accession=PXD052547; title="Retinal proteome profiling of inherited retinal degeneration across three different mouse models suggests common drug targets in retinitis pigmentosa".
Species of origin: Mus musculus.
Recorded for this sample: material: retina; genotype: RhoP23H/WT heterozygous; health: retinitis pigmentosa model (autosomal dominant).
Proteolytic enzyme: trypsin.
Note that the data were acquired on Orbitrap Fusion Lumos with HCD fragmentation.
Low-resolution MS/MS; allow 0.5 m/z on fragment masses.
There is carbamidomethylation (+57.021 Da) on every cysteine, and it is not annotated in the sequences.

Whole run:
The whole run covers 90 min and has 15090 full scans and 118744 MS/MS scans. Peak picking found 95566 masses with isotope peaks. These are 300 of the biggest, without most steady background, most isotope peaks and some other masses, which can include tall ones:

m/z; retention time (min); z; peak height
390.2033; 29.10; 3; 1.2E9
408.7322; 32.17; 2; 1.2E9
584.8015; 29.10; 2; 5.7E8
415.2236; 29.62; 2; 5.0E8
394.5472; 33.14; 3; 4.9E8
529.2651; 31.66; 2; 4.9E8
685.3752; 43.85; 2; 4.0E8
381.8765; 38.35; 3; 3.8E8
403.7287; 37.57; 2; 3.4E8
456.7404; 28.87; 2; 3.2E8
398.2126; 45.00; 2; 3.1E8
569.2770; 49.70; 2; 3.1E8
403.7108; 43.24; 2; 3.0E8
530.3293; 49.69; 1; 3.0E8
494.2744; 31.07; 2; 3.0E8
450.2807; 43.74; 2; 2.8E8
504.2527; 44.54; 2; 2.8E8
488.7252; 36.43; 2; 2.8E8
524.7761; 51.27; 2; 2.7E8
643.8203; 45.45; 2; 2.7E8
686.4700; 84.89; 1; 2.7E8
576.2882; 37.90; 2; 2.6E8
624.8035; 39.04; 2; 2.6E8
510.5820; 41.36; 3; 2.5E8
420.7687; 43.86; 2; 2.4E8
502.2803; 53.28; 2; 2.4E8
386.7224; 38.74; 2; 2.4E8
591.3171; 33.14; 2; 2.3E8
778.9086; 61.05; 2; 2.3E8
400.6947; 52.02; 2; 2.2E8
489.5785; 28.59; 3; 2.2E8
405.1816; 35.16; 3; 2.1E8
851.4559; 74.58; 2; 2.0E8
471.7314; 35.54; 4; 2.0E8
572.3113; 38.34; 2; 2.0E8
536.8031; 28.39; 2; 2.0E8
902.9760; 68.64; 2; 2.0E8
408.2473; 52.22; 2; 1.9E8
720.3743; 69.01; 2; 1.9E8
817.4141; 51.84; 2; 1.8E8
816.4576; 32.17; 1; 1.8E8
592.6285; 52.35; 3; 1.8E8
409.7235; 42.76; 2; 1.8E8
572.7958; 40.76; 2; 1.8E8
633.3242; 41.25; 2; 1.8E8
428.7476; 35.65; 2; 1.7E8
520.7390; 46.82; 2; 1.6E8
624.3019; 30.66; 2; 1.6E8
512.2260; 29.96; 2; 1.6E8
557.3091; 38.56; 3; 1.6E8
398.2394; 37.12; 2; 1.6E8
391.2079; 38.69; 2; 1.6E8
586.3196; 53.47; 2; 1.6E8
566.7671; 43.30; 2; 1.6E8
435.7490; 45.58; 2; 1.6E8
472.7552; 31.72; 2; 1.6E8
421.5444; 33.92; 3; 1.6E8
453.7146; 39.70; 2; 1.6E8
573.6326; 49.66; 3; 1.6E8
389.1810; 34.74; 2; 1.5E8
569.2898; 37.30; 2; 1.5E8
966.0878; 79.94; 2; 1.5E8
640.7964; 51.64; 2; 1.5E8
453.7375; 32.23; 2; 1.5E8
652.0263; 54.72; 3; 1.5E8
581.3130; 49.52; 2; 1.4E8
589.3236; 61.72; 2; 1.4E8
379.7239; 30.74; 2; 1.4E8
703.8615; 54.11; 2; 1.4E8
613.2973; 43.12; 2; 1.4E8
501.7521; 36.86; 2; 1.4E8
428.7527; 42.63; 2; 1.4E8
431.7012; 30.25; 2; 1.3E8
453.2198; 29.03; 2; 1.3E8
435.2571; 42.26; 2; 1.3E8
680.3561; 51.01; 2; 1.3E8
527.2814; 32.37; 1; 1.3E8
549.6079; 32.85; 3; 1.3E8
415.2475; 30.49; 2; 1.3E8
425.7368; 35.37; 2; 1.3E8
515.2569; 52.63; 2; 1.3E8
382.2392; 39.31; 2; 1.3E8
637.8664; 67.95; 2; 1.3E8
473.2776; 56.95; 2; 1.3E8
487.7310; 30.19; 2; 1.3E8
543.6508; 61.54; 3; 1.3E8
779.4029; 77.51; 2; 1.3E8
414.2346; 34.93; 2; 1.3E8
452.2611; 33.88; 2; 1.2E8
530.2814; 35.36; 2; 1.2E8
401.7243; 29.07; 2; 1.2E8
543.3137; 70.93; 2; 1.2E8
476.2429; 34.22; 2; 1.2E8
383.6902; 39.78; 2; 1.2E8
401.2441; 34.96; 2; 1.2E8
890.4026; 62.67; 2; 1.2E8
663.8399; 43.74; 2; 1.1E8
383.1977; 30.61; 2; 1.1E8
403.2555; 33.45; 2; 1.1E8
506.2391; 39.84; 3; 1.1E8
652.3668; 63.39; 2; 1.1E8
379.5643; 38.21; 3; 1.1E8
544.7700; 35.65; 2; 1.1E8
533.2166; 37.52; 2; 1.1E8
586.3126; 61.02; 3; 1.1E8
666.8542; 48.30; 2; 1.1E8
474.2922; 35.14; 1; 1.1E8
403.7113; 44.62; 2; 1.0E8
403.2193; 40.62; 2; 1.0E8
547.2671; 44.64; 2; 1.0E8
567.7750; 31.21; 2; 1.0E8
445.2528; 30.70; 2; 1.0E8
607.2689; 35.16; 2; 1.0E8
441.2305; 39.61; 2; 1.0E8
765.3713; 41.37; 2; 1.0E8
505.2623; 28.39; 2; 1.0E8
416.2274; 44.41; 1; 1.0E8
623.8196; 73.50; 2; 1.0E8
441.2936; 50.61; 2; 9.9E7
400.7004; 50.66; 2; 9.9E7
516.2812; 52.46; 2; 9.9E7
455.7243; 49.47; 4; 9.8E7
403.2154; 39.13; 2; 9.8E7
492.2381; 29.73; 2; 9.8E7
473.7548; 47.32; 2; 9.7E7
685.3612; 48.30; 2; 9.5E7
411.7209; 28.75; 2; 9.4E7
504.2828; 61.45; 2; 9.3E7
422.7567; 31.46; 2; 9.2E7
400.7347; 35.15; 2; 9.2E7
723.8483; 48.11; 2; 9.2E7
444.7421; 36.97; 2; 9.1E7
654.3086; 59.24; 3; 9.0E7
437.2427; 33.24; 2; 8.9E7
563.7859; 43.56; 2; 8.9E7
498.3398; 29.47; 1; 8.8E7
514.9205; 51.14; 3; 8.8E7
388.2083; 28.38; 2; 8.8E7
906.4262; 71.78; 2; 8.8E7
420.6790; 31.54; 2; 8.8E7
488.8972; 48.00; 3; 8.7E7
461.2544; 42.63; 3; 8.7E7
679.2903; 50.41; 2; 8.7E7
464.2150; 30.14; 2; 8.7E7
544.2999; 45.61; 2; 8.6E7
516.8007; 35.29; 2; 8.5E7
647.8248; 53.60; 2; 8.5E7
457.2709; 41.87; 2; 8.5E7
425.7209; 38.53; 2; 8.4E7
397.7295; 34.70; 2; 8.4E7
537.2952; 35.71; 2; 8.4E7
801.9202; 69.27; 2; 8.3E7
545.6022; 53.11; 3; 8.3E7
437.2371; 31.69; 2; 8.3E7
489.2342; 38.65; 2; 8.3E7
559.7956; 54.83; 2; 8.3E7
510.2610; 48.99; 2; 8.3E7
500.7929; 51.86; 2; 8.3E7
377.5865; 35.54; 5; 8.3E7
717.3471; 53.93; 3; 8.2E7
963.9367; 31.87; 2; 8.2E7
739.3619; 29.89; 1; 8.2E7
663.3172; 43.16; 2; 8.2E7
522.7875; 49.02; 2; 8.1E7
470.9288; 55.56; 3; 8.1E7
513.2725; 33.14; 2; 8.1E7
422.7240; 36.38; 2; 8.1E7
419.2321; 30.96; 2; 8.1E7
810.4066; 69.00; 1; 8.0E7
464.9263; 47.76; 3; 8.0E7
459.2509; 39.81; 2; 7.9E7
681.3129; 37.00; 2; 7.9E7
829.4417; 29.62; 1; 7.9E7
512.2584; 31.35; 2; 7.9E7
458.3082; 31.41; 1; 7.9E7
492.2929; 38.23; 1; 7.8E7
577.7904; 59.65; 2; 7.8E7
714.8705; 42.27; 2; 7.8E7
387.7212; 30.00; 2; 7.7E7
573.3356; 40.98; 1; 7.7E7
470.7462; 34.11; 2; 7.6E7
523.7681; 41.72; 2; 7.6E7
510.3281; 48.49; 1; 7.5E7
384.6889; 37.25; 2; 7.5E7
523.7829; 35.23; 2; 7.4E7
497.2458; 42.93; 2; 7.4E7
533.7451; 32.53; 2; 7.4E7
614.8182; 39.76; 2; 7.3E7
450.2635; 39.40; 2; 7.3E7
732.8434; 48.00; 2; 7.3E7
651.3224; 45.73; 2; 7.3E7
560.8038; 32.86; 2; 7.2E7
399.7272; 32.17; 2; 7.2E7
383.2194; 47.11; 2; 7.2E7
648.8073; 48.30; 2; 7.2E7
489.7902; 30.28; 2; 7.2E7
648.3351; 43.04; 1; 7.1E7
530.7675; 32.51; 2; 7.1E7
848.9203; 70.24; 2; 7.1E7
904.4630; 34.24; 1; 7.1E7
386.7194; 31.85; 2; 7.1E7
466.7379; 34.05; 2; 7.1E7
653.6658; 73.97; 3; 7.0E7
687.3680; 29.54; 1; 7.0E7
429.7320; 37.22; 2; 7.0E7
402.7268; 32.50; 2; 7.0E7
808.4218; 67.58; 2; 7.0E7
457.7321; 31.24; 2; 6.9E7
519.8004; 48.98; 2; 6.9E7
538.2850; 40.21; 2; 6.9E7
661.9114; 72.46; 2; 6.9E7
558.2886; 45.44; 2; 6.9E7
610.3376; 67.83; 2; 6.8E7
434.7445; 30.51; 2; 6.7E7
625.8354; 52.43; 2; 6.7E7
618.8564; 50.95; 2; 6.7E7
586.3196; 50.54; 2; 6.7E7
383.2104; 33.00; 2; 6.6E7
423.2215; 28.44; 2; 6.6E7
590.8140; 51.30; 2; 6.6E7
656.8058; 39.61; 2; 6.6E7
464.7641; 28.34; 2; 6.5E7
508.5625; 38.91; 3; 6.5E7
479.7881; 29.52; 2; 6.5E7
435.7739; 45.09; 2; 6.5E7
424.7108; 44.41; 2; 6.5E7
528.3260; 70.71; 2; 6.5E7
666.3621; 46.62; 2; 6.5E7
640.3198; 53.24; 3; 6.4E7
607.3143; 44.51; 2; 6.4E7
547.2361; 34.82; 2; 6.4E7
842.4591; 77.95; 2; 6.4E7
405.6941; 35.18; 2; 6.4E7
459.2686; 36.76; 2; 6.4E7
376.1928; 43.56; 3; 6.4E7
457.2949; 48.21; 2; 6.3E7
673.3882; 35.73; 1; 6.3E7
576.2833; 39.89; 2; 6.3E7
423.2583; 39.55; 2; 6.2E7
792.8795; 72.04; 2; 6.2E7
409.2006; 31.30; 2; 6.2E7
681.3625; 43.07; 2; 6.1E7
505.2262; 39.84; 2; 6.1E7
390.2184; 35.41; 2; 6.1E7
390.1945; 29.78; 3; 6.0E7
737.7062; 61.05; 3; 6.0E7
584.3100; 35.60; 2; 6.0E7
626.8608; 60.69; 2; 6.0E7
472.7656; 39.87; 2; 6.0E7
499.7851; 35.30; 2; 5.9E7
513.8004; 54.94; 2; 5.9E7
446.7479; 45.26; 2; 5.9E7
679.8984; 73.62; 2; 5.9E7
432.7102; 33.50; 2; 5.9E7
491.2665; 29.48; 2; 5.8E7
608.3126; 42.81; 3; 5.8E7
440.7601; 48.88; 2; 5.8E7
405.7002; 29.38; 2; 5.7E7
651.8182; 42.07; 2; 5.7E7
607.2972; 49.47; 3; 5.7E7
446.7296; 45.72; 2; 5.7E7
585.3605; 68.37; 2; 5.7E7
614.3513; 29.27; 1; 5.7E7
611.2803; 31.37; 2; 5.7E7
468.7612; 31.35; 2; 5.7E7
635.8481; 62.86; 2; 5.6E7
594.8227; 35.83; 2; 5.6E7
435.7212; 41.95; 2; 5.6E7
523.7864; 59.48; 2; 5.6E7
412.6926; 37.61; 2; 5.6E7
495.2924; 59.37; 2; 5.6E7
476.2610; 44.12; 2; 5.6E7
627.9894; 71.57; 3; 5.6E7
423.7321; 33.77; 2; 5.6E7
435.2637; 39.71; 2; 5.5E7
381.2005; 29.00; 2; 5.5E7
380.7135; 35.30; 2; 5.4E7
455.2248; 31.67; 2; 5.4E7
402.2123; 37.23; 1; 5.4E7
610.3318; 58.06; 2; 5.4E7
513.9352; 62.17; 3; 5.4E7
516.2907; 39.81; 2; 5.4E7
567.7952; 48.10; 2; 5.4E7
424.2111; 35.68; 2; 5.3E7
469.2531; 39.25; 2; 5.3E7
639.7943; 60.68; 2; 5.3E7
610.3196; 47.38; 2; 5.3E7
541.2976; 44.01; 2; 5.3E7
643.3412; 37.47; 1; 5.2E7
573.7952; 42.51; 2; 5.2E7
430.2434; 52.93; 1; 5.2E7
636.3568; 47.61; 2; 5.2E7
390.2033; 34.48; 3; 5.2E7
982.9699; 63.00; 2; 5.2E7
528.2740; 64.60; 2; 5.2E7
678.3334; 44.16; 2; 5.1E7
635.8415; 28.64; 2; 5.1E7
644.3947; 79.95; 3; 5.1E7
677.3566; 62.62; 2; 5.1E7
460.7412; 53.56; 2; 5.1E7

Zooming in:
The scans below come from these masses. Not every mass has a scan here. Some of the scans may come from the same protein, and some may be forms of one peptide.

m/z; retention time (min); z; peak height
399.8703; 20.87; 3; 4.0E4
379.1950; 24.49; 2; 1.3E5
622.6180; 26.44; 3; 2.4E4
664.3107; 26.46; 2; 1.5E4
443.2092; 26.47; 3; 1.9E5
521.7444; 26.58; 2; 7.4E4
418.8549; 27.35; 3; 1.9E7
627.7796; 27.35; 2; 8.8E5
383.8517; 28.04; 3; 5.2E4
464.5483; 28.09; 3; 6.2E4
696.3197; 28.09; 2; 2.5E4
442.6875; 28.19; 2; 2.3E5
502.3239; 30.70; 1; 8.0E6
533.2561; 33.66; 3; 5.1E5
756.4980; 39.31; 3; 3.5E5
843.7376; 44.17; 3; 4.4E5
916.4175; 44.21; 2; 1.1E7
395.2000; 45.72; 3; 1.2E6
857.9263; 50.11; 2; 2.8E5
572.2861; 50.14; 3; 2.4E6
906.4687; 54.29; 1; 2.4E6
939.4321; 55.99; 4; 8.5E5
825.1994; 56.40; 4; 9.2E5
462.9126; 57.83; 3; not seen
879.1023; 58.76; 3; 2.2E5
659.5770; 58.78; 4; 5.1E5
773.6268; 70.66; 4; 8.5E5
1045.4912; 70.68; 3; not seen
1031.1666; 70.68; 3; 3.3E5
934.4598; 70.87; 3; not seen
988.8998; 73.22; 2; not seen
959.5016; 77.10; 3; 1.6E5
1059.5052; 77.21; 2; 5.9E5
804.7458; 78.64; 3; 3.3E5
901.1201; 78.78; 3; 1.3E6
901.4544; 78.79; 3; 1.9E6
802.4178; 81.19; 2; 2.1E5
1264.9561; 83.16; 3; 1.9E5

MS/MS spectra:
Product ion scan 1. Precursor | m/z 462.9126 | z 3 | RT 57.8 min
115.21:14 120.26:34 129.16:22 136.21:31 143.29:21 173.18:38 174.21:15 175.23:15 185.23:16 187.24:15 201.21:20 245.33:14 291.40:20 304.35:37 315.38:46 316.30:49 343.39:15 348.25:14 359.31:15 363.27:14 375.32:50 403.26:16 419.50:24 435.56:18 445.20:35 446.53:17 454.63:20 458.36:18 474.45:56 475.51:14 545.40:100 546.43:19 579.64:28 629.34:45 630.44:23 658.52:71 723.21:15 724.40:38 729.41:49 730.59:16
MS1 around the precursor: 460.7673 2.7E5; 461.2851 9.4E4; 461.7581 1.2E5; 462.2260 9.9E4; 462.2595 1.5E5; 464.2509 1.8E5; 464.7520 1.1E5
Top candidate: EAASRDVLAADLR
Confidence in the match: fairly confident, 90%
Could also be: IMNVIGEPIDER selected as M+1 (doubtful, 5%)
Another sequence also explains some of the peaks.
From: Protein mono-ADP-ribosyltransferase PARP16 (Parp16, Q7TMM8)
Peak identities (first sequence): a2 (173.18) | y1 (175.23) | b2 (201.21) | b4 (359.31) | y3 (403.26) | y4 (474.45) | y4 isotope (475.51) | y5 (545.40) | y5 isotope (546.43) | y12^2+ (629.34) | y6 (658.52) | b7 (729.41) | b7 isotope (730.59)

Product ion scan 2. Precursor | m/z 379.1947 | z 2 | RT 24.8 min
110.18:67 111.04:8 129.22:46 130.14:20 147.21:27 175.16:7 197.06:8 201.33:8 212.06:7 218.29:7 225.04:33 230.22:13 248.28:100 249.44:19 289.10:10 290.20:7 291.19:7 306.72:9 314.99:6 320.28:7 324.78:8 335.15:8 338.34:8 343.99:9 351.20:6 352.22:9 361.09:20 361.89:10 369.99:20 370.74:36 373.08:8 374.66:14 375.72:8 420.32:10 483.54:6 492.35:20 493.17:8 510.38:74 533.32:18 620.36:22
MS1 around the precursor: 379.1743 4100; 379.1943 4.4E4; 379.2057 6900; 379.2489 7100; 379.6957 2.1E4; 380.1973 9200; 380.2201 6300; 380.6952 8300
Top candidate: HSIGDTK
Confidence in the match: confident, 99%
From: Glutaminase kidney isoform, mitochondrial (Gls, D3Z7P3)
Peak identities: y1-H2O (129.22) | y1 (147.21) | a2 (197.06) | b2 (225.04) | y2-H2O (230.22) | y2 (248.28) | b3-H2O (320.28) | b3 (338.34) | y4 (420.32) | b5-H2O (492.35) | b5-H2O isotope (493.17) | b5 (510.38) | y5 (533.32) | y6 (620.36)

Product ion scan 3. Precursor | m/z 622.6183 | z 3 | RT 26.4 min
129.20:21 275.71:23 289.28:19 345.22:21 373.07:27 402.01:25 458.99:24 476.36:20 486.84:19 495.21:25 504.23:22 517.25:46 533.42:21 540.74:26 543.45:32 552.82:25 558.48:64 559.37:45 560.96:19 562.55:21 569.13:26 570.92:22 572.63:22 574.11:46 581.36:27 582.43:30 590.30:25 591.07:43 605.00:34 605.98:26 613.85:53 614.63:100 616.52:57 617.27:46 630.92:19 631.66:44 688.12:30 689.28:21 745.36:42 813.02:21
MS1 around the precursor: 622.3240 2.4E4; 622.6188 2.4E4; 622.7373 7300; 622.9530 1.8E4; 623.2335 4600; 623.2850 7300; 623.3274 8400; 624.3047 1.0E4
Top candidate: KNPPGGGGGGGGGGGGGGGGGGGGGGR
Confidence in the match: fairly confident, 90%
From: Erythrocyte membrane protein band 4.1 like 1 (Epb41l1, E9PV14)
Peak identities: y3 (289.28) | y11^2+ (373.07) | y12^2+ (402.01) | y14^2+ (458.99) | b14-H2O^2+ (495.21) | b14^2+ (504.23) | y7 (517.25) | y18^2+ (572.63) | y8 (574.11) | precursor-H2O^3+ (616.52) | y10 (688.12) | y11 (745.36)

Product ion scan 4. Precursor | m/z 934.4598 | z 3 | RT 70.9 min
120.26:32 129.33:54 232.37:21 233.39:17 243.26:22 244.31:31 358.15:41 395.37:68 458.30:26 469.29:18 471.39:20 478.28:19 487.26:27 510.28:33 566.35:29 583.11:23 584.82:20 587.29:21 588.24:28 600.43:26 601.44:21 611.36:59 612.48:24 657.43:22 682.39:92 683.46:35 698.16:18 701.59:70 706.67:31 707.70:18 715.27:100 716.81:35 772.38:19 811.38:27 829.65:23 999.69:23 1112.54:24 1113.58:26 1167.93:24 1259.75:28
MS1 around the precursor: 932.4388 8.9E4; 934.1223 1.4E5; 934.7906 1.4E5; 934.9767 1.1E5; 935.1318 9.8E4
Top candidate: KLSEEEILENQDLFLTSEATDYGR selected as M+1
Confidence in the match: fairly confident, 85%
From: Reticulocalbin-2 (Rcn2, Q8BP92)
Peak identities: F immonium (120.26) | y2 (232.37) | y3 (395.37) | b4 (458.30) | y4 (510.28) | b5 (587.29) | y5 (611.36) | y5 isotope (612.48) | b11^2+ (657.43) | y6 (682.39) | y6 isotope (683.46) | b12^2+ (715.27) | y7 (811.38) | b7 (829.65) | y9 (999.69) | y10 (1112.54) | y11 (1259.75)

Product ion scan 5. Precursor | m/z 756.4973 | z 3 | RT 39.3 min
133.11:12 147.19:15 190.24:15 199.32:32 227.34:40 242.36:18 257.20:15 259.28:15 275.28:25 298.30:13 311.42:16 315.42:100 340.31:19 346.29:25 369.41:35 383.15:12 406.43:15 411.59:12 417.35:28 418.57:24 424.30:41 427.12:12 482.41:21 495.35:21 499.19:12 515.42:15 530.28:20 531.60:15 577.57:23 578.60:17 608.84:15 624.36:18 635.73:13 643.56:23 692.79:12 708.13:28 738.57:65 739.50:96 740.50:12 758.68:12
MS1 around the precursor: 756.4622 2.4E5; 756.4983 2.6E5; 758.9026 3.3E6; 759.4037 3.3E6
Top candidate: unassigned

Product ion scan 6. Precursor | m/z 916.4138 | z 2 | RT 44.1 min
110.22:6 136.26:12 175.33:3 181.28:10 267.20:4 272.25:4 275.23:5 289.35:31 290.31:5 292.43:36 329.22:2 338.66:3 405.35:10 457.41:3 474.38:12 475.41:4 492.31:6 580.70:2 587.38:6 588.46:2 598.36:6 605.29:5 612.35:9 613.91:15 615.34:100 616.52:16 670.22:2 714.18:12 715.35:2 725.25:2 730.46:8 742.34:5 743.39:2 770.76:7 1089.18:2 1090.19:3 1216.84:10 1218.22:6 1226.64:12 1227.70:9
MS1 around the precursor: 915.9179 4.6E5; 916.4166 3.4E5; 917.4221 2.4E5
Top candidate: YQLSIHETEDPNDNR selected as M+1
Confidence in the match: fairly confident, 90%
From: Sodium/potassium-transporting ATPase subunit alpha-3 (Atp1a3, Q6PIC6)
Peak identities: H immonium (110.22) | y1 (175.33) | y2-NH3 (272.25) | b2-NH3 (275.23) | y2 (289.35) | b2 (292.43) | b3 (405.35) | b4-H2O (474.38) | b4 (492.31) | b5-H2O (587.38) | y5-NH3 (598.36) | y10^2+ (613.91) | y5 (615.34) | y5 isotope (616.52) | y12^2+ (714.18) | y6 (730.46) | b6 (742.34) | b6 isotope (743.39) | y13^2+ (770.76) | b10 (1216.84) | y10 (1226.64) | y10 isotope (1227.70)

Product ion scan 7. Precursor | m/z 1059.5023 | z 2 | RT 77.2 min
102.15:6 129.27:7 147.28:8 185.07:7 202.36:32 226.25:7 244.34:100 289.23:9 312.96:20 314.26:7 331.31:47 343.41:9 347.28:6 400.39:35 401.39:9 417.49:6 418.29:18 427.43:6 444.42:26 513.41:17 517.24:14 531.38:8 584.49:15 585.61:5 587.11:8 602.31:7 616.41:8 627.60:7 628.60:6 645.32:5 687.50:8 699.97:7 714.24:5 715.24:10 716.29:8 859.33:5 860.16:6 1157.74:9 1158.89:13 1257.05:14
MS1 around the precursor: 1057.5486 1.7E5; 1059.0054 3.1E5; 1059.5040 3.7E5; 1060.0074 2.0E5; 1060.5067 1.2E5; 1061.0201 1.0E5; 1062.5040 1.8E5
Top candidate: NSEICQEVQAVCDALGVPK selected as M+1
Confidence in the match: fairly confident, 85%
From: Protein FAM98B (Fam98b, Q80VD1)
Peak identities: y1-H2O (129.27) | y1 (147.28) | b2-NH3 (185.07) | b2 (202.36) | y2-H2O (226.25) | y2 (244.34) | b3-NH3 (314.26) | b3 (331.31) | y3 (343.41) | y4 (400.39) | y4 isotope (401.39) | b4-NH3 (427.43) | b4 (444.42) | y5 (513.41) | y6 (584.49) | y6 isotope (585.61) | y11 (1157.74)

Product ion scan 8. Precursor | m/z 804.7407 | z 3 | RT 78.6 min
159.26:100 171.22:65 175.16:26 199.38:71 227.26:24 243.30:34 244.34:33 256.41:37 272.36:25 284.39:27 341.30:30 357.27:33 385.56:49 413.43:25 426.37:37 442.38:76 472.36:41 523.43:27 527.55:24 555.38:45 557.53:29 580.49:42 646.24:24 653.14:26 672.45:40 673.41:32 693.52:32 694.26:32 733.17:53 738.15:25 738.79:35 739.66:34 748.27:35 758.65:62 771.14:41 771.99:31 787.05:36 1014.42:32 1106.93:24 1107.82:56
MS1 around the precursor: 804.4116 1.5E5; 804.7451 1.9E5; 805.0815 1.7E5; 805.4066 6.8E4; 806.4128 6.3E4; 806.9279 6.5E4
Top candidate: TPWGIIEVEN[Deamidated]LNHCEFALLR
Confidence in the match: tentative, 55%
Could also be: TPWGIIEVENLN[Deamidated]HCEFALLR (doubtful, 35%)
The fragments leave the site open.
From: Neuronal-specific septin-3 (Septin3, Q9Z1S5)
Peak identities (first sequence): W immonium (159.26) | a2 (171.22) | y1 (175.16) | b2 (199.38) | a3 (357.27) | b4 (442.38) | y4 (472.36) | y8^2+ (523.43) | a5 (527.55) | b5 (555.38) | y9^2+ (580.49) | y11^2+ (694.26) | y6 (748.27) | y17^2+ (1014.42) | y18^2+ (1107.82)

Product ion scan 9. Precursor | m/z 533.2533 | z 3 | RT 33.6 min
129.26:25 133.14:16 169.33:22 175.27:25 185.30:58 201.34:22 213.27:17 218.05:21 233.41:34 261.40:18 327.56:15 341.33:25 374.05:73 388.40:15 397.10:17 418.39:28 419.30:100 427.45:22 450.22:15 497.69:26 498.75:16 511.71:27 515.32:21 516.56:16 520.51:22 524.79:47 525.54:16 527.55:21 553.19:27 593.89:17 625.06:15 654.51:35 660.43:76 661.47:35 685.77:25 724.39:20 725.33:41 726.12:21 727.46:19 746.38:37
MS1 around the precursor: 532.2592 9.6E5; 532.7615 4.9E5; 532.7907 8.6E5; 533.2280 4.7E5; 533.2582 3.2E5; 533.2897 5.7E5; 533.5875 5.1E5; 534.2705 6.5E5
Top candidate: GAVSTHAVEPETEDR
Confidence in the match: confident, 99%
From: Erythrocyte membrane protein band 4.1 like 1 (Epb41l1, E9PV14)
Peak identities: b2 (129.26) | y1 (175.27) | y6^2+ (374.05) | y3 (419.30) | y4 (520.51) | precursor-H2O^3+ (527.55) | b6 (553.19) | y6 (746.38)

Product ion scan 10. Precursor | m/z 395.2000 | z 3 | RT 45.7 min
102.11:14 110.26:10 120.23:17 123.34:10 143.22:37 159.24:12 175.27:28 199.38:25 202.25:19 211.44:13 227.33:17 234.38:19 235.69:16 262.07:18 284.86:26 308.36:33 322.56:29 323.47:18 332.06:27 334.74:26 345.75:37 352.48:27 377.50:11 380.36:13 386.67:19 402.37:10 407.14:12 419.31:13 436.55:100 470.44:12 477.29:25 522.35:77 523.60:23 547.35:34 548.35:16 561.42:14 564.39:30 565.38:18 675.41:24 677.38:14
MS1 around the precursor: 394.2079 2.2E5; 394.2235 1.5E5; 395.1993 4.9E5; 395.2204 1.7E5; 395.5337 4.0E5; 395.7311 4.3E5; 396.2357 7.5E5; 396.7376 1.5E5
Top candidate: EYGGDFLRAR
Confidence in the match: leaning, 65%
From: NXPE family member 2 (Nxpe2, Q3U095), if the peptide is right
Peak identities: a1 (102.11) | F immonium (120.23) | y1 (175.27) | y5^2+ or b3-H2O (332.06) | y9^3+ (352.48) | y3 (402.37) | b4 (407.14) | b5 (522.35)

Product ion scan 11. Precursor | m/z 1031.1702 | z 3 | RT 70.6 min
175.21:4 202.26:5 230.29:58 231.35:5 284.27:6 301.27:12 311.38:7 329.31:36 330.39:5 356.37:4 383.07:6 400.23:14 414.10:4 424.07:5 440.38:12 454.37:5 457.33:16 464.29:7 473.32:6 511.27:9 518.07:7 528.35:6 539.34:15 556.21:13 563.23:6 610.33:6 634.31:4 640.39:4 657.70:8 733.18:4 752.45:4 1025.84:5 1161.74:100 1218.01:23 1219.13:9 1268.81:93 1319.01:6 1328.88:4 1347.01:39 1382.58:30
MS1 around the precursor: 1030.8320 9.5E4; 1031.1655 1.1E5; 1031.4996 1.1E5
Top candidate: DNVAGVTLPVFEHYHEGTDSYELTGLAR[Deamidated]
Confidence in the match: doubtful, 30%
From: V-type proton ATPase subunit D (Atp6v1d, P57746), if the peptide is right
Peak identities: a2 (202.26) | b2 (230.29) | a3 (301.27) | b3-H2O (311.38) | b3 (329.31) | b4 (400.23) | b5-NH3 (440.38) | b5 (457.33) | a6 (528.35) | b6-NH3 (539.34) | b6 (556.21) | b7-NH3 (640.39) | b8-H2O (752.45) | y20^2+ (1161.74) | y21^2+ (1218.01) | y22^2+ (1268.81) | y24^2+ (1347.01) | y25^2+ (1382.58)

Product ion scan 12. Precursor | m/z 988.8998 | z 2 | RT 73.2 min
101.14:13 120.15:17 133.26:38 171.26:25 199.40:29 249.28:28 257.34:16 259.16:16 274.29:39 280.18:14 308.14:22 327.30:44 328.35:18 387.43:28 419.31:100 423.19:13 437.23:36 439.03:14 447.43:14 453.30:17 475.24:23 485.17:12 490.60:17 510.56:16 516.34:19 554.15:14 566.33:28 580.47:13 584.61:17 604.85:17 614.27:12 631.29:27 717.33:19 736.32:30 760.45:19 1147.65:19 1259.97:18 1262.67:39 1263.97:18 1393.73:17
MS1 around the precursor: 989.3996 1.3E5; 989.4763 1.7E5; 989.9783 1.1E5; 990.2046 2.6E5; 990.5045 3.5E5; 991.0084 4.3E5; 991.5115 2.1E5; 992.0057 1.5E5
Top candidate: EFCFMDEEEEDEIRV
Confidence in the match: confident, 99%
From: Cdc42 effector protein 4 (Cdc42ep4, Q9JM96)
Peak identities: y1-NH3 (101.14) | F immonium (120.15) | a2 (249.28) | y2-NH3 (257.34) | b2-H2O (259.16) | y2 (274.29) | y3 (387.43) | b3-H2O (419.31) | b3 (437.23) | y4 (516.34) | b4-H2O (566.33) | y5 (631.29) | y6 (760.45) | y9 (1147.65) | y10 (1262.67) | y11 (1393.73)

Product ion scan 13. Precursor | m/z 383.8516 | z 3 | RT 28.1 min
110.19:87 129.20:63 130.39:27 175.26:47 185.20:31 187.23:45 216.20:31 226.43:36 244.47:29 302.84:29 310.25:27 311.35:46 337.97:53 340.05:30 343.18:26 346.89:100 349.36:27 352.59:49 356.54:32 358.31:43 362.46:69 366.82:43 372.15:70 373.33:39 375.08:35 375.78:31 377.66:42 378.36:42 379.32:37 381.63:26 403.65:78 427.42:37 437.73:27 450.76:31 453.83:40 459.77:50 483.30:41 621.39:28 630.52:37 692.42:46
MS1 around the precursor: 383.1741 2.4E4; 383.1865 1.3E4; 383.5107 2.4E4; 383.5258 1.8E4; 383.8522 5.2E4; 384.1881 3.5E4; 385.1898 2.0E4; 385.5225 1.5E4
Top candidate: NETLAGDHHR
Confidence in the match: confident, 98%
From: Synaptotagmin-15 (Syt15, Q8C6N3)
Peak identities: H immonium (110.19) | y1 (175.26) | a2 (216.20) | y8^3+ or y5-NH3^2+ (302.84) | y5^2+ (311.35) | y9-H2O^3+ (340.05) | y6^2+ (346.89) | y7^2+ (403.65) | y8^2+ (453.83) | y5 (621.39) | y6 (692.42)

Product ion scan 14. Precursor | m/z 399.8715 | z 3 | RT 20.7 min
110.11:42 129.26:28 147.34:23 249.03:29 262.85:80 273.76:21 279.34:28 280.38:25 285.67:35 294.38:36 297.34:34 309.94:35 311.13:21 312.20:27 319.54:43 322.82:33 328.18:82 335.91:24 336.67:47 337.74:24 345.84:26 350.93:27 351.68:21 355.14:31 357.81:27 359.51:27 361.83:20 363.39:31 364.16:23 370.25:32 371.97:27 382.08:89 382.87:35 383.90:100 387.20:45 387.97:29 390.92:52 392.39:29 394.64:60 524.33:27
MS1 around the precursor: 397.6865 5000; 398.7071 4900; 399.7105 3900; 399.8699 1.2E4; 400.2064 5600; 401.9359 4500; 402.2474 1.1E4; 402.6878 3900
Top candidate: RTEHNQVGEK
Confidence in the match: fairly confident, 95%
From: a variant or close relative of Lamina-associated polypeptide 2, isoforms beta/delta/epsilon/gamma (Tmpo, Q61029)
Peak identities: H immonium (110.11) | y1 (147.34) | b4^2+ (262.85) | b5^2+ (319.54) | b6^2+ (383.90) | b3 (387.20) | b4 (524.33)

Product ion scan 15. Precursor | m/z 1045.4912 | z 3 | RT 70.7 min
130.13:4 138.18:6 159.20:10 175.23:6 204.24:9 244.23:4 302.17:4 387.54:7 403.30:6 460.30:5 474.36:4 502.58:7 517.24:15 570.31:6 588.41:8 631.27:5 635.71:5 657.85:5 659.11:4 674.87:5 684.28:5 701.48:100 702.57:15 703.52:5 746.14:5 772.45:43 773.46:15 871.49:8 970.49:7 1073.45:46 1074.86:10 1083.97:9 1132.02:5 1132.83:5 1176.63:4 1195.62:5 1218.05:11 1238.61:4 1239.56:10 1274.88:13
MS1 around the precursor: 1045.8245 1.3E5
Top candidate: ASWDQASMLPPHAVEDDGWAVVAPSPSSAR
Confidence in the match: fairly confident, 90%
From: Cdc42 effector protein 4 (Cdc42ep4, Q9JM96)
Peak identities: y1 (175.23) | y4-NH3 (403.30) | b4 (460.30) | y5 (517.24) | b5-H2O (570.31) | b5 (588.41) | y7 (701.48) | y7 isotope (702.57) | y8 (772.45) | y8 isotope (773.46) | y9 (871.49) | y10 (970.49) | y21^2+ (1073.45) | b21^2+ (1132.83) | b23^2+ (1218.05) | y24^2+ (1238.61)

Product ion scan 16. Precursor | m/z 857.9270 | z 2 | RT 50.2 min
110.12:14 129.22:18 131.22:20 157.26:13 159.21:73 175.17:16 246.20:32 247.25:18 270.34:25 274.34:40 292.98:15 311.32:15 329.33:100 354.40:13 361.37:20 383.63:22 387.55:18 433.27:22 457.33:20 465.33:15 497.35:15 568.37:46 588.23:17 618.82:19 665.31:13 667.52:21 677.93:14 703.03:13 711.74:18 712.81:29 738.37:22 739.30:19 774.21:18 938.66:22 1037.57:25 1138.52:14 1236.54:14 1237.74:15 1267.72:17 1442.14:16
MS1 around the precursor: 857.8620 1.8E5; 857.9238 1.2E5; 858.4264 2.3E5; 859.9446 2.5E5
Top candidate: ICSSETVAEAVANHVK
Confidence in the match: confident, 99%
From: Interphotoreceptor matrix proteoglycan 2 (Impg2, Q80XH2)
Peak identities: H immonium (110.12) | y1-H2O (129.22) | y2 or a2 (246.20) | b2 (274.34) | b3 (361.37) | y4 (497.35) | y5 (568.37) | y6 (667.52) | y13^2+ (677.93) | y7 (738.37) | y9 (938.66) | y10 (1037.57) | y11 (1138.52) | y12 (1267.72)

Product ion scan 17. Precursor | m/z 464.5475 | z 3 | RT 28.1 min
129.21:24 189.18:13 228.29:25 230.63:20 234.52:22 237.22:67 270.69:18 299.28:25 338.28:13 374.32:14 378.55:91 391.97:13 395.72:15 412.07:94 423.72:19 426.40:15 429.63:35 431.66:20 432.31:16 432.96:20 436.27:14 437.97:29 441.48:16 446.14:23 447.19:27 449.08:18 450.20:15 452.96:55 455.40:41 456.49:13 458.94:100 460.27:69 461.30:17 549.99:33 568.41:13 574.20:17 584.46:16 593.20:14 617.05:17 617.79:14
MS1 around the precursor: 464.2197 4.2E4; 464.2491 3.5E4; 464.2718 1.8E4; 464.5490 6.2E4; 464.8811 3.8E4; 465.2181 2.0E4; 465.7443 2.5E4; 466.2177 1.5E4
Top candidate: EKQSEDTNPESK
Confidence in the match: confident, 99%
From: Luc7-like protein 3 (Luc7l3, Q5SUF2)
Peak identities: b4^2+ (237.22) | y6^2+ (338.28) | y7^2+ (395.72) | precursor-H2O^3+ (458.94) | y4 (460.27) | y4 isotope (461.30) | y5 (574.20)

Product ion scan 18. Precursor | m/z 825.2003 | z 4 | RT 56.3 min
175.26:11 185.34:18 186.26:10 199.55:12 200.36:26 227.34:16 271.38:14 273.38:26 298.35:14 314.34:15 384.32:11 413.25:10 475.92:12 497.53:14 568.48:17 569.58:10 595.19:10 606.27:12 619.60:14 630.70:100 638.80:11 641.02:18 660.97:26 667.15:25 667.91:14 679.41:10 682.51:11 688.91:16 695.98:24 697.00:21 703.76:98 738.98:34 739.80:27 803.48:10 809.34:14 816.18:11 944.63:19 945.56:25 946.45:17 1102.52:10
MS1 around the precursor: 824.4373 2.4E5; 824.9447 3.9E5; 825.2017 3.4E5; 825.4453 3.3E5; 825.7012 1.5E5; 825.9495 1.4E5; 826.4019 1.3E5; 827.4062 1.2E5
Top candidate: ILAAQAQLSAQGGAQPSVEAPAPPRPTATQLTR selected as M+1
Confidence in the match: fairly confident, 85%
From: Mitochondrial glutamate carrier 1 (Slc25a22, Q9D6M3)
Peak identities: y1 (175.26) | b2 (227.34) | b3 (298.35) | b5 (497.53) | b6 (568.48) | y11^2+ (619.60) | y18^3+ (630.70) | b7-NH3 (679.41) | y13^2+ (703.76) | y14^2+ (738.98)

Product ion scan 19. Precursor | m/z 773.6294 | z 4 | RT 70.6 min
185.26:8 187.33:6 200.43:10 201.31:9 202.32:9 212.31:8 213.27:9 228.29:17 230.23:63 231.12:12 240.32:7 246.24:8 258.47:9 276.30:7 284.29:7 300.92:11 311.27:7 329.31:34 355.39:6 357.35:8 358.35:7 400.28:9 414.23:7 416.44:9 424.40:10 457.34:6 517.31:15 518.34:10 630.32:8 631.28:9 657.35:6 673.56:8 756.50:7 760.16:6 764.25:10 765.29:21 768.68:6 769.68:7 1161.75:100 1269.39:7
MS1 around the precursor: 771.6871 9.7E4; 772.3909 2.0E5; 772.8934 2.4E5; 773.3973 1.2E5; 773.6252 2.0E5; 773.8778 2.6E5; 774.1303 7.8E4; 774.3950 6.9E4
Top candidate: DNVAGVTLPVFEHYHEGTDSYELTGLAR selected as M+1
Confidence in the match: tentative, 40%
From: V-type proton ATPase subunit D (Atp6v1d, P57746), if the peptide is right
Peak identities: a2 (202.32) | b2-NH3 (213.27) | y2-H2O (228.29) | b2 (230.23) | y2 (246.24) | b3-H2O (311.27) | b3 (329.31) | b4 (400.28) | y4 (416.44) | b5 (457.34) | y5 (517.31) | y6 (630.32) | b7 (657.35)

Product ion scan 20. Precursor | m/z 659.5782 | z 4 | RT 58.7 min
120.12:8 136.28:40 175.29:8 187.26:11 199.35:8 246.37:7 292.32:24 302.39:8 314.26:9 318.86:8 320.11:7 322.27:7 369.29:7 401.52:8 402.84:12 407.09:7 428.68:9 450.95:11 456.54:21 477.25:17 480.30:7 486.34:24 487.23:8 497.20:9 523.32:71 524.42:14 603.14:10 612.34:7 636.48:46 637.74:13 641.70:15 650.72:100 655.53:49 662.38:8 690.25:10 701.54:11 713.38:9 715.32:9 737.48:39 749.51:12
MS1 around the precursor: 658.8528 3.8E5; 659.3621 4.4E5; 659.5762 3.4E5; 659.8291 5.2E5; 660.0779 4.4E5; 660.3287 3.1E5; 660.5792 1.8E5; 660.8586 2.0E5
Top candidate: VENHGLVEMDDKPTAVYTISNFR
Confidence in the match: fairly confident, 90%
From: Interphotoreceptor matrix proteoglycan 2 (Impg2, Q80XH2)
Peak identities: F immonium (120.12) | Y immonium (136.28) | y1 (175.29) | y5^2+ (318.86) | y2 (322.27) | y6^2+ (369.29) | y7^2+ or b12-H2O^3+ (450.95) | b4 (480.30) | y4 (523.32) | y4 isotope (524.42) | y5 (636.48) | precursor-H2O^4+ (655.53) | y6 (737.48) | b7 (749.51)

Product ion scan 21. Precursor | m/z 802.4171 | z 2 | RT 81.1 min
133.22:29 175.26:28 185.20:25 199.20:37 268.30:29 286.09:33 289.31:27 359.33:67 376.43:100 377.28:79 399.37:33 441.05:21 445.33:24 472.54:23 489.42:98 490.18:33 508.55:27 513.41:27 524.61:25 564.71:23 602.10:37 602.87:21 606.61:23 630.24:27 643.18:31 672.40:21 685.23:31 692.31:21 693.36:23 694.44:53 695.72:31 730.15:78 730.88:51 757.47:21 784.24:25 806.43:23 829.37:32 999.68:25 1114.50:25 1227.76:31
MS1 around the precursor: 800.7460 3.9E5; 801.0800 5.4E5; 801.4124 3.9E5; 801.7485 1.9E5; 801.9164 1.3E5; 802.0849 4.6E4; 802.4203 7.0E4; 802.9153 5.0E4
Top candidate: DTCLN[Deamidated]GLVQLLSNR
Confidence in the match: leaning, 80%
Could also be: DTCLNGLVQLLSNR selected as M+1 (doubtful, 5%)
The 1 Da shift has two readings: isotope or deamidation.
From: AP-3 complex subunit beta-2 (Ap3b2, Q9JME5)
Peak identities (first sequence): y1 (175.26) | b2-H2O (199.20) | y2 (289.31) | b3-H2O or y3-NH3 (359.33) | y3 (376.43) | y4 (489.42) | y12^2+ (694.44) | b7-H2O (757.47) | y7 (829.37) | y9 (999.68) | y10 (1114.50) | y11 (1227.76)

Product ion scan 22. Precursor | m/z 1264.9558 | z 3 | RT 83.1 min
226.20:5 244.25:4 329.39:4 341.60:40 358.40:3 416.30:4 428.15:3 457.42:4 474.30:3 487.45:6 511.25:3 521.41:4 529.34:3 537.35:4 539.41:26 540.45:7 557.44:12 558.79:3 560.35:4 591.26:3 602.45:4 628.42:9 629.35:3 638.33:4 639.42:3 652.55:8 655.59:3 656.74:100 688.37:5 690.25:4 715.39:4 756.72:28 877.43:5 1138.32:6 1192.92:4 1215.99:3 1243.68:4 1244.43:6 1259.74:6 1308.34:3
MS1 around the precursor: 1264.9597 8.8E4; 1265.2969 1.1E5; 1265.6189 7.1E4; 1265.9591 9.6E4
Top candidate: KAEEVVPPAMYQFSQYVCQQTGLEMPQLPTPPK selected as M+1
Confidence in the match: leaning, 75%
From: MICOS complex subunit MIC13 (Micos13, Q8R404), if the peptide is right
Peak identities: y2-H2O (226.20) | y2 (244.25) | b3 (329.39) | y3 (341.60) | y5-H2O (521.41) | y5 (539.41) | b5 (557.44) | a6 (628.42) | y6 (652.55) | b6 (656.74) | b20^2+ (1192.92)

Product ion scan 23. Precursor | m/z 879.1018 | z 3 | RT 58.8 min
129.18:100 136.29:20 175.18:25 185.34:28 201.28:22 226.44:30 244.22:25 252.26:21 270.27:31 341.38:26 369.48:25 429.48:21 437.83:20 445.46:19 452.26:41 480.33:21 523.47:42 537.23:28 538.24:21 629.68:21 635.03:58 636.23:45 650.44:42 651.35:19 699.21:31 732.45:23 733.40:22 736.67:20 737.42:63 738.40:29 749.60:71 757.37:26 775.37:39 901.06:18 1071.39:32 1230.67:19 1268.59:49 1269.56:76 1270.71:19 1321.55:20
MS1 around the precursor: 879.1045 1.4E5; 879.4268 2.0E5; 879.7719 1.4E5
Same neutral mass as scan 20, in a different charge state and at about the same time. Recurring here: scan 20's b4, b7, y1, y4, y6 and y6^2+.
Top candidate: VENHGLVEMDDKPTAVYTISNFR
Confidence in the match: confident, 99%
From: Interphotoreceptor matrix proteoglycan 2 (Impg2, Q80XH2)
Peak identities: Y immonium (136.29) | y1 (175.18) | a2 (201.28) | y6^2+ (369.48) | b4 (480.33) | y4 (523.47) | b5 (537.23) | y16^3+ (629.68) | y11^2+ (635.03) | b6 (650.44) | b6 isotope (651.35) | y12^2+ (699.21) | b7-NH3 (732.45) | y6 (737.42) | y6 isotope (738.40) | b7 (749.60) | y11 or y22^2+ (1268.59)

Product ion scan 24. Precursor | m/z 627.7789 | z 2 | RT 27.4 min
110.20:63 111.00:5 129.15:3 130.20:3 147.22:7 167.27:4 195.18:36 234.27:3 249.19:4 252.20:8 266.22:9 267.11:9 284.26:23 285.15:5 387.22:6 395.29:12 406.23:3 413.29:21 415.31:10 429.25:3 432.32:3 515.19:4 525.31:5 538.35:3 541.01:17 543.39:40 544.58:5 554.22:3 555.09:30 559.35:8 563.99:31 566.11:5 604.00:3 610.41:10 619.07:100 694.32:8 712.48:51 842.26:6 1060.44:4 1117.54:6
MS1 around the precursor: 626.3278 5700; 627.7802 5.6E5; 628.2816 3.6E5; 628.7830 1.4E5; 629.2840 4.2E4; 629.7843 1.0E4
Top candidate: HGGYQPSDEHK
Confidence in the match: confident, 99%
From: Creatine kinase B-type (Ckb, Q04447)
Peak identities: y1-H2O (129.15) | y1 (147.22) | a2 (167.27) | b2 (195.18) | b3-H2O (234.27) | b3 (252.20) | y2-H2O (266.22) | y2 (284.26) | a4 (387.22) | y3-H2O (395.29) | y3 (413.29) | b4 (415.31) | b5-H2O (525.31) | b5 (543.39) | b5 isotope (544.58) | b10^2+ (555.09) | y10^2+ (559.35) | precursor-H2O^2+ (619.07) | y6-H2O (694.32) | y6 (712.48) | y9 (1060.44) | y10 (1117.54)

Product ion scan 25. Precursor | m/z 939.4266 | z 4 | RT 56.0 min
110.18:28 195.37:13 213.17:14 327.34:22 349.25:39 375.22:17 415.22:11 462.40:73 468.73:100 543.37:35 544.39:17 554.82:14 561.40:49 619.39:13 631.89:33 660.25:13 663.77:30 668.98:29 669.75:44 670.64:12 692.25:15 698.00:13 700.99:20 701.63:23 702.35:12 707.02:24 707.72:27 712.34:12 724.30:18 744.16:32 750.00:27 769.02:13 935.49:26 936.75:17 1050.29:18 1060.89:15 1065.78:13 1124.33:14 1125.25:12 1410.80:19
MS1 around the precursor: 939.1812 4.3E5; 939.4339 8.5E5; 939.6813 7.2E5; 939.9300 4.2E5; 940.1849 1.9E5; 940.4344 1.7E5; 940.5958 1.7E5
Top candidate: HGGYQPSDEHKTDLN[Deamidated]PDNLQGGDDLDPNYVLSSR
Confidence in the match: doubtful, 35%
Could also be: HGGYQPSDEHKTDLNPDN[Deamidated]LQGGDDLDPNYVLSSR (doubtful, 25%); HGGYQPSDEHKTDLNPDNLQ[Deamidated]GGDDLDPNYVLSSR (doubtful, 10%); HGGYQPSDEHKTDLNPDNLQGGDDLDPNYVLSSR selected as M+1 (doubtful, 5%)
From: Creatine kinase B-type (Ckb, Q04447), if the peptide is right
Peak identities (first sequence): H immonium (110.18) | b2 (195.37) | y3 (349.25) | b4 (415.22) | y4 (462.40) | y8^2+ (468.73) | b5 (543.37) | b5 isotope (544.39) | b10^2+ (554.82) | y5 (561.40) | b17^3+ (631.89) | b18^3+ or b12^2+ (669.75) | b19^3+ (707.72) | y6 (724.30) | y8 (935.49) | b19^2+ (1060.89) | b29^3+ or y29-H2O^3+ (1065.78) | b20^2+ (1124.33) | b26^2+ (1410.80)

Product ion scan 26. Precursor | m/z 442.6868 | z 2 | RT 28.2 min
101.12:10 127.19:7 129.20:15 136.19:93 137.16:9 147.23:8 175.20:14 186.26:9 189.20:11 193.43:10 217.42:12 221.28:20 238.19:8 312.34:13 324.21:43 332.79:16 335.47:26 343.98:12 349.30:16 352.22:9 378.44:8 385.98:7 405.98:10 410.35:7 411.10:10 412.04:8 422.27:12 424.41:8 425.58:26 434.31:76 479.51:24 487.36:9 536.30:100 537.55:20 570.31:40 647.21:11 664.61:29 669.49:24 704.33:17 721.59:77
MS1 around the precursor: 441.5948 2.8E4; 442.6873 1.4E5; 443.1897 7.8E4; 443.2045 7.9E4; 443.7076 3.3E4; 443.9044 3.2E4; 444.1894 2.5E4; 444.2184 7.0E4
Top candidate: YGQGGSCR
Confidence in the match: confident, 99%
From: Secernin-2 (Scrn2, Q8VCA8)
Peak identities: y1 (175.20) | a2 (193.43) | b2 (221.28) | y6^2+ (332.79) | y2 (335.47) | b3 (349.30) | a4 (378.44) | y3 (422.27) | y4 (479.51) | y5 (536.30) | y6 (664.61) | y7-NH3 (704.33) | y7 (721.59)

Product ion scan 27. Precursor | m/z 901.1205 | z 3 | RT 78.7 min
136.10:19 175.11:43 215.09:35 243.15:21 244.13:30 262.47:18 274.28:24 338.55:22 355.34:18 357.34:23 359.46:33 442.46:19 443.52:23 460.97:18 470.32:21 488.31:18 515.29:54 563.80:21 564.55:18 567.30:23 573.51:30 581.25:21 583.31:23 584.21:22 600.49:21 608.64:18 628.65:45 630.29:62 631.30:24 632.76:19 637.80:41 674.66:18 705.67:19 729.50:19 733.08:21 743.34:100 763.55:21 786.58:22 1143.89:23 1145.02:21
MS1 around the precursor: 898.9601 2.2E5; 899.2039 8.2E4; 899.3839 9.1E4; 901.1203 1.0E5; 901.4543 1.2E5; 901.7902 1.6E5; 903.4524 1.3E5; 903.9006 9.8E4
Top candidate: LEDKDDLDVTELSNEELLDQLVR
Confidence in the match: fairly confident, 90%
From: Lamina-associated polypeptide 2, isoforms beta/delta/epsilon/gamma (Tmpo, Q61029)
Peak identities: y1 (175.11) | a2 (215.09) | b2 (243.15) | b4^2+ (244.13) | y2 (274.28) | y4 (515.29) | b5-H2O (583.31) | b11-H2O^2+ or b11-NH3^2+ (628.65) | y5 (630.29) | y5 isotope (631.30) | y6 (743.34)

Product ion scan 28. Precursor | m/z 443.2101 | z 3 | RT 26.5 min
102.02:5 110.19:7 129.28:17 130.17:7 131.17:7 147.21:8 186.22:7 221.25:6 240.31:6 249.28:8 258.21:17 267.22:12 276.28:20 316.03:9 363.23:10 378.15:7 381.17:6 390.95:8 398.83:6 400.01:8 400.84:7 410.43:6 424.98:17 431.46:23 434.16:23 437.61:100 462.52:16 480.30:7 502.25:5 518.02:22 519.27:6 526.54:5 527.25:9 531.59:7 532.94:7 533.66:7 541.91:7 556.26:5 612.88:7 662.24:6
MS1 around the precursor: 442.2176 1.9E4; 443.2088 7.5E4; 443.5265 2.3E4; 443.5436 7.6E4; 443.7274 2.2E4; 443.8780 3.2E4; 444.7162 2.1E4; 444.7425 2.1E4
Top candidate: EHNVAEEKDEK
Confidence in the match: confident, 99%
From: Syntaxin-binding protein 5 (Stxbp5, Q8K400)
Peak identities: H immonium (110.19) | y1-H2O (129.28) | y1 (147.21) | b2-H2O (249.28) | y2-H2O (258.21) | b2 (267.22) | y2 (276.28) | b3-H2O (363.23) | b3 (381.17) | y7^2+ (424.98) | precursor-H2O^3+ (437.61) | b4 (480.30) | b9-H2O^2+ (518.02) | y4 (519.27) | y9^2+ (531.59)

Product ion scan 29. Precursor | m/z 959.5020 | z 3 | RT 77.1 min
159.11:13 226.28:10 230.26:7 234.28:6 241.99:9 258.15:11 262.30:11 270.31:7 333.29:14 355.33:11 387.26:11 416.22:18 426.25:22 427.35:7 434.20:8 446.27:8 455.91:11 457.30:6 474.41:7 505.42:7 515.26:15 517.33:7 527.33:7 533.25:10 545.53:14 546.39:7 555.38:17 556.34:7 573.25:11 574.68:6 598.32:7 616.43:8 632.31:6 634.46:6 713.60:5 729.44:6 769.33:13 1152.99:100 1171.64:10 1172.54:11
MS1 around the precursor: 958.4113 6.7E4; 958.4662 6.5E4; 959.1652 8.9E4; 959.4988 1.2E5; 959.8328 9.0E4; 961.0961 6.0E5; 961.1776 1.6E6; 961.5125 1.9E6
Top candidate: WAESVPQEAPGLSNTSLIILHQLEDK selected as M+1
Confidence in the match: tentative, 50%
From: Nuclear pore complex protein Nup133 (Nup133, Q8R0G9), if the peptide is right
Peak identities: W immonium (159.11) | a2 (230.26) | b2 (258.15) | y2 (262.30) | b3 (387.26) | a4 (446.27) | b4 (474.41) | b5 (573.25) | y5 (632.31) | y6 (769.33) | b11 (1152.99)

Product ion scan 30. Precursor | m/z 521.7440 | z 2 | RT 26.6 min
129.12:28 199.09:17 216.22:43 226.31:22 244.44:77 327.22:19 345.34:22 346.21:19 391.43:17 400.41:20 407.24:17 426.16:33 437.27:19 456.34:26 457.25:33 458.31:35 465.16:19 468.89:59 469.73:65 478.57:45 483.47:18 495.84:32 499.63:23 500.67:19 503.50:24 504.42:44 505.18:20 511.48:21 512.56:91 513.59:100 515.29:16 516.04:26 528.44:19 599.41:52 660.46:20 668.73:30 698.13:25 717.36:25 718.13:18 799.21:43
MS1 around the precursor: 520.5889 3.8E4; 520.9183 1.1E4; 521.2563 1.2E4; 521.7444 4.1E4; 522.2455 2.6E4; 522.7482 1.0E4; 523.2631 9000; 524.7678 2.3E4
Top candidate: NETVAHEDK
Confidence in the match: confident, 99%
From: Nuclear pore complex protein Nup133 (Nup133, Q8R0G9)
Peak identities: y1-H2O (129.12) | a2 (216.22) | b2-H2O (226.31) | b2 (244.44) | b3-H2O (327.22) | b3 (345.34) | y7^2+ (400.41) | y8^2+ (465.16) | precursor-H2O^2+ (512.56) | b5 (515.29) | y4 (528.44) | y5 (599.41) | y7 (799.21)

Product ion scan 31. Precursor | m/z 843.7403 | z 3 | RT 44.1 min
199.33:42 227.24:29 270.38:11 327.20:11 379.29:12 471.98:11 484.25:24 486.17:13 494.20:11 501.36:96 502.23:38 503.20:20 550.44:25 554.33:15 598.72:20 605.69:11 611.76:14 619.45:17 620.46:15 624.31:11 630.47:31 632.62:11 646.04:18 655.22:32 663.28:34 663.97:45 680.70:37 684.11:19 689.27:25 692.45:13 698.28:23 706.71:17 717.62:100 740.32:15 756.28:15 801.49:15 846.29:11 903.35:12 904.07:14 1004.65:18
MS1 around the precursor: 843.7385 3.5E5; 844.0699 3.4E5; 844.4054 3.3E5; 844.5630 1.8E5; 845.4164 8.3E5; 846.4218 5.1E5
Top candidate: IISAHGCK[Carbamyl]VDNSSLTGESEPQTR
Confidence in the match: doubtful, 35%
From: Sodium/potassium-transporting ATPase subunit alpha-3 (Atp1a3, Q6PIC6), if the peptide is right
Peak identities: a2 (199.33) | b2 (227.24) | b13^3+ (471.98) | y4 (501.36) | y4 isotope (502.23) | y5 (630.47) | b12^2+ (663.28) | y6 (717.62) | y7 (846.29) | y8 (903.35) | y9 or y18^2+ (1004.65)

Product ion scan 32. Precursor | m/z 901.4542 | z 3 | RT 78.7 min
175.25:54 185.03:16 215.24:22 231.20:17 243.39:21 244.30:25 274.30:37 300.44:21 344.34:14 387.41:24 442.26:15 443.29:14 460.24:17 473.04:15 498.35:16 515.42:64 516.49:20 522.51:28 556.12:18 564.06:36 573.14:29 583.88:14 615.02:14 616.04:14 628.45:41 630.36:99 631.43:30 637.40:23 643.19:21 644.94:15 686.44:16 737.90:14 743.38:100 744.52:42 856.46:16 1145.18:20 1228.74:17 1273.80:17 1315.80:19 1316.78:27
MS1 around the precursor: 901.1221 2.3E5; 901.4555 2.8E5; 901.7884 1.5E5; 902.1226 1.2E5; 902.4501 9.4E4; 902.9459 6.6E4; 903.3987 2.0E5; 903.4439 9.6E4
Top candidate: LEDKDDLDVTELSNEELLDQLVR selected as M+1
Confidence in the match: fairly confident, 90%
From: Lamina-associated polypeptide 2, isoforms beta/delta/epsilon/gamma (Tmpo, Q61029)
Peak identities: y1 (175.25) | a2 (215.24) | y2 (274.30) | y3 (387.41) | b8^2+ (473.04) | y4-NH3 (498.35) | y4 (515.42) | y4 isotope (516.49) | b9^2+ (522.51) | b10^2+ (573.14) | y10^2+ (615.02) | b11-H2O^2+ (628.45) | y5 (630.36) | y5 isotope (631.43) | b11^2+ (637.40) | y6 (743.38) | y6 isotope (744.52) | y10 (1228.74) | b11 (1273.80) | y11 (1315.80)

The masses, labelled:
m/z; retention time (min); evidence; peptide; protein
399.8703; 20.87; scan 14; RTEHNQVGEK; a variant or close relative of Tmpo
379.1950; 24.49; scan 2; HSIGDTK; Gls
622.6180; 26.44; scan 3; KNPPGGGGGGGGGGGGGGGGGGGGGGR; Epb41l1
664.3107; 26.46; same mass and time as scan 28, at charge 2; EHNVAEEKDEK; Stxbp5
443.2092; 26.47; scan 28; EHNVAEEKDEK; Stxbp5
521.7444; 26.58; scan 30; NETVAHEDK; Nup133
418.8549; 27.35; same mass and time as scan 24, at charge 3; HGGYQPSDEHK; Ckb
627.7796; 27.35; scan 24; HGGYQPSDEHK; Ckb
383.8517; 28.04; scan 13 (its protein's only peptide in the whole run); NETLAGDHHR; Syt15 (rests on one peptide)
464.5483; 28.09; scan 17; EKQSEDTNPESK; Luc7l3
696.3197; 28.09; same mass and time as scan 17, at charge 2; EKQSEDTNPESK; Luc7l3
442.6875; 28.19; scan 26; YGQGGSCR; Scrn2
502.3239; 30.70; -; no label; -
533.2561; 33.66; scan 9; GAVSTHAVEPETEDR; Epb41l1
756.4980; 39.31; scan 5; no label; -
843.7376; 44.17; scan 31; IISAHGCK[Carbamyl]VDNSSLTGESEPQTR (only a guess); Atp1a3, if the peptide is right
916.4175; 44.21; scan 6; YQLSIHETEDPNDNR selected as M+1; Atp1a3
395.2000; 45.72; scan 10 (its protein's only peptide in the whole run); EYGGDFLRAR (uncertain); Nxpe2, if the peptide is right (rests on one peptide)
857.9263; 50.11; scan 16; ICSSETVAEAVANHVK; Impg2
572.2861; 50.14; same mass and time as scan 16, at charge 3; ICSSETVAEAVANHVK; Impg2
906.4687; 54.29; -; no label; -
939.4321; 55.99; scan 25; HGGYQPSDEHKTDLN[Deamidated]PDNLQGGDDLDPNYVLSSR (only a guess); Ckb, if the peptide is right
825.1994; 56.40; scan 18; ILAAQAQLSAQGGAQPSVEAPAPPRPTATQLTR selected as M+1; Slc25a22
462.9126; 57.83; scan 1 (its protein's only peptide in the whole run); EAASRDVLAADLR; Parp16 (rests on one peptide)
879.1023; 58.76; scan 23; VENHGLVEMDDKPTAVYTISNFR; Impg2
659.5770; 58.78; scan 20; VENHGLVEMDDKPTAVYTISNFR; Impg2
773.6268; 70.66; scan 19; DNVAGVTLPVFEHYHEGTDSYELTGLAR selected as M+1 (only a guess); Atp6v1d, if the peptide is right
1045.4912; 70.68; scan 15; ASWDQASMLPPHAVEDDGWAVVAPSPSSAR; Cdc42ep4
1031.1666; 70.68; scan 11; DNVAGVTLPVFEHYHEGTDSYELTGLAR[Deamidated] (only a guess); Atp6v1d, if the peptide is right
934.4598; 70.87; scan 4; KLSEEEILENQDLFLTSEATDYGR selected as M+1; Rcn2
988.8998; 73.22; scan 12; EFCFMDEEEEDEIRV; Cdc42ep4
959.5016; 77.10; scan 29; WAESVPQEAPGLSNTSLIILHQLEDK selected as M+1 (uncertain); Nup133, if the peptide is right
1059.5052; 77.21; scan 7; NSEICQEVQAVCDALGVPK selected as M+1; Fam98b
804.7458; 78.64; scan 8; TPWGIIEVEN[Deamidated]LNHCEFALLR (site uncertain); Septin3
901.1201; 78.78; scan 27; LEDKDDLDVTELSNEELLDQLVR; Tmpo
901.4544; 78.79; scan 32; LEDKDDLDVTELSNEELLDQLVR selected as M+1; Tmpo
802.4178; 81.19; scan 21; DTCLN[Deamidated]GLVQLLSNR (uncertain); Ap3b2
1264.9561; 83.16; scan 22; KAEEVVPPAMYQFSQYVCQQTGLEMPQLPTPPK selected as M+1 (uncertain); Micos13, if the peptide is right

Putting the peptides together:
- Scans 3 and 9: 2 peptides of Erythrocyte membrane protein band 4.1 like 1 (Epb41l1, E9PV14). These scans cover residues 893-919 and 954-968 of its 1556 residues.
- Scans 12 and 15: 2 peptides of Cdc42 effector protein 4 (Cdc42ep4, Q9JM96). These scans cover residues 261-290 and 335-349 of its 349 residues.
- Scans 14, 27 and 32: 2 peptides of Lamina-associated polypeptide 2, isoforms beta/delta/epsilon/gamma (Tmpo, Q61029) or of its close relatives.
- Scans 16, 20 and 23: 2 peptides of Interphotoreceptor matrix proteoglycan 2 (Impg2, Q80XH2). These scans cover residues 84-99 and 329-351 of its 1243 residues.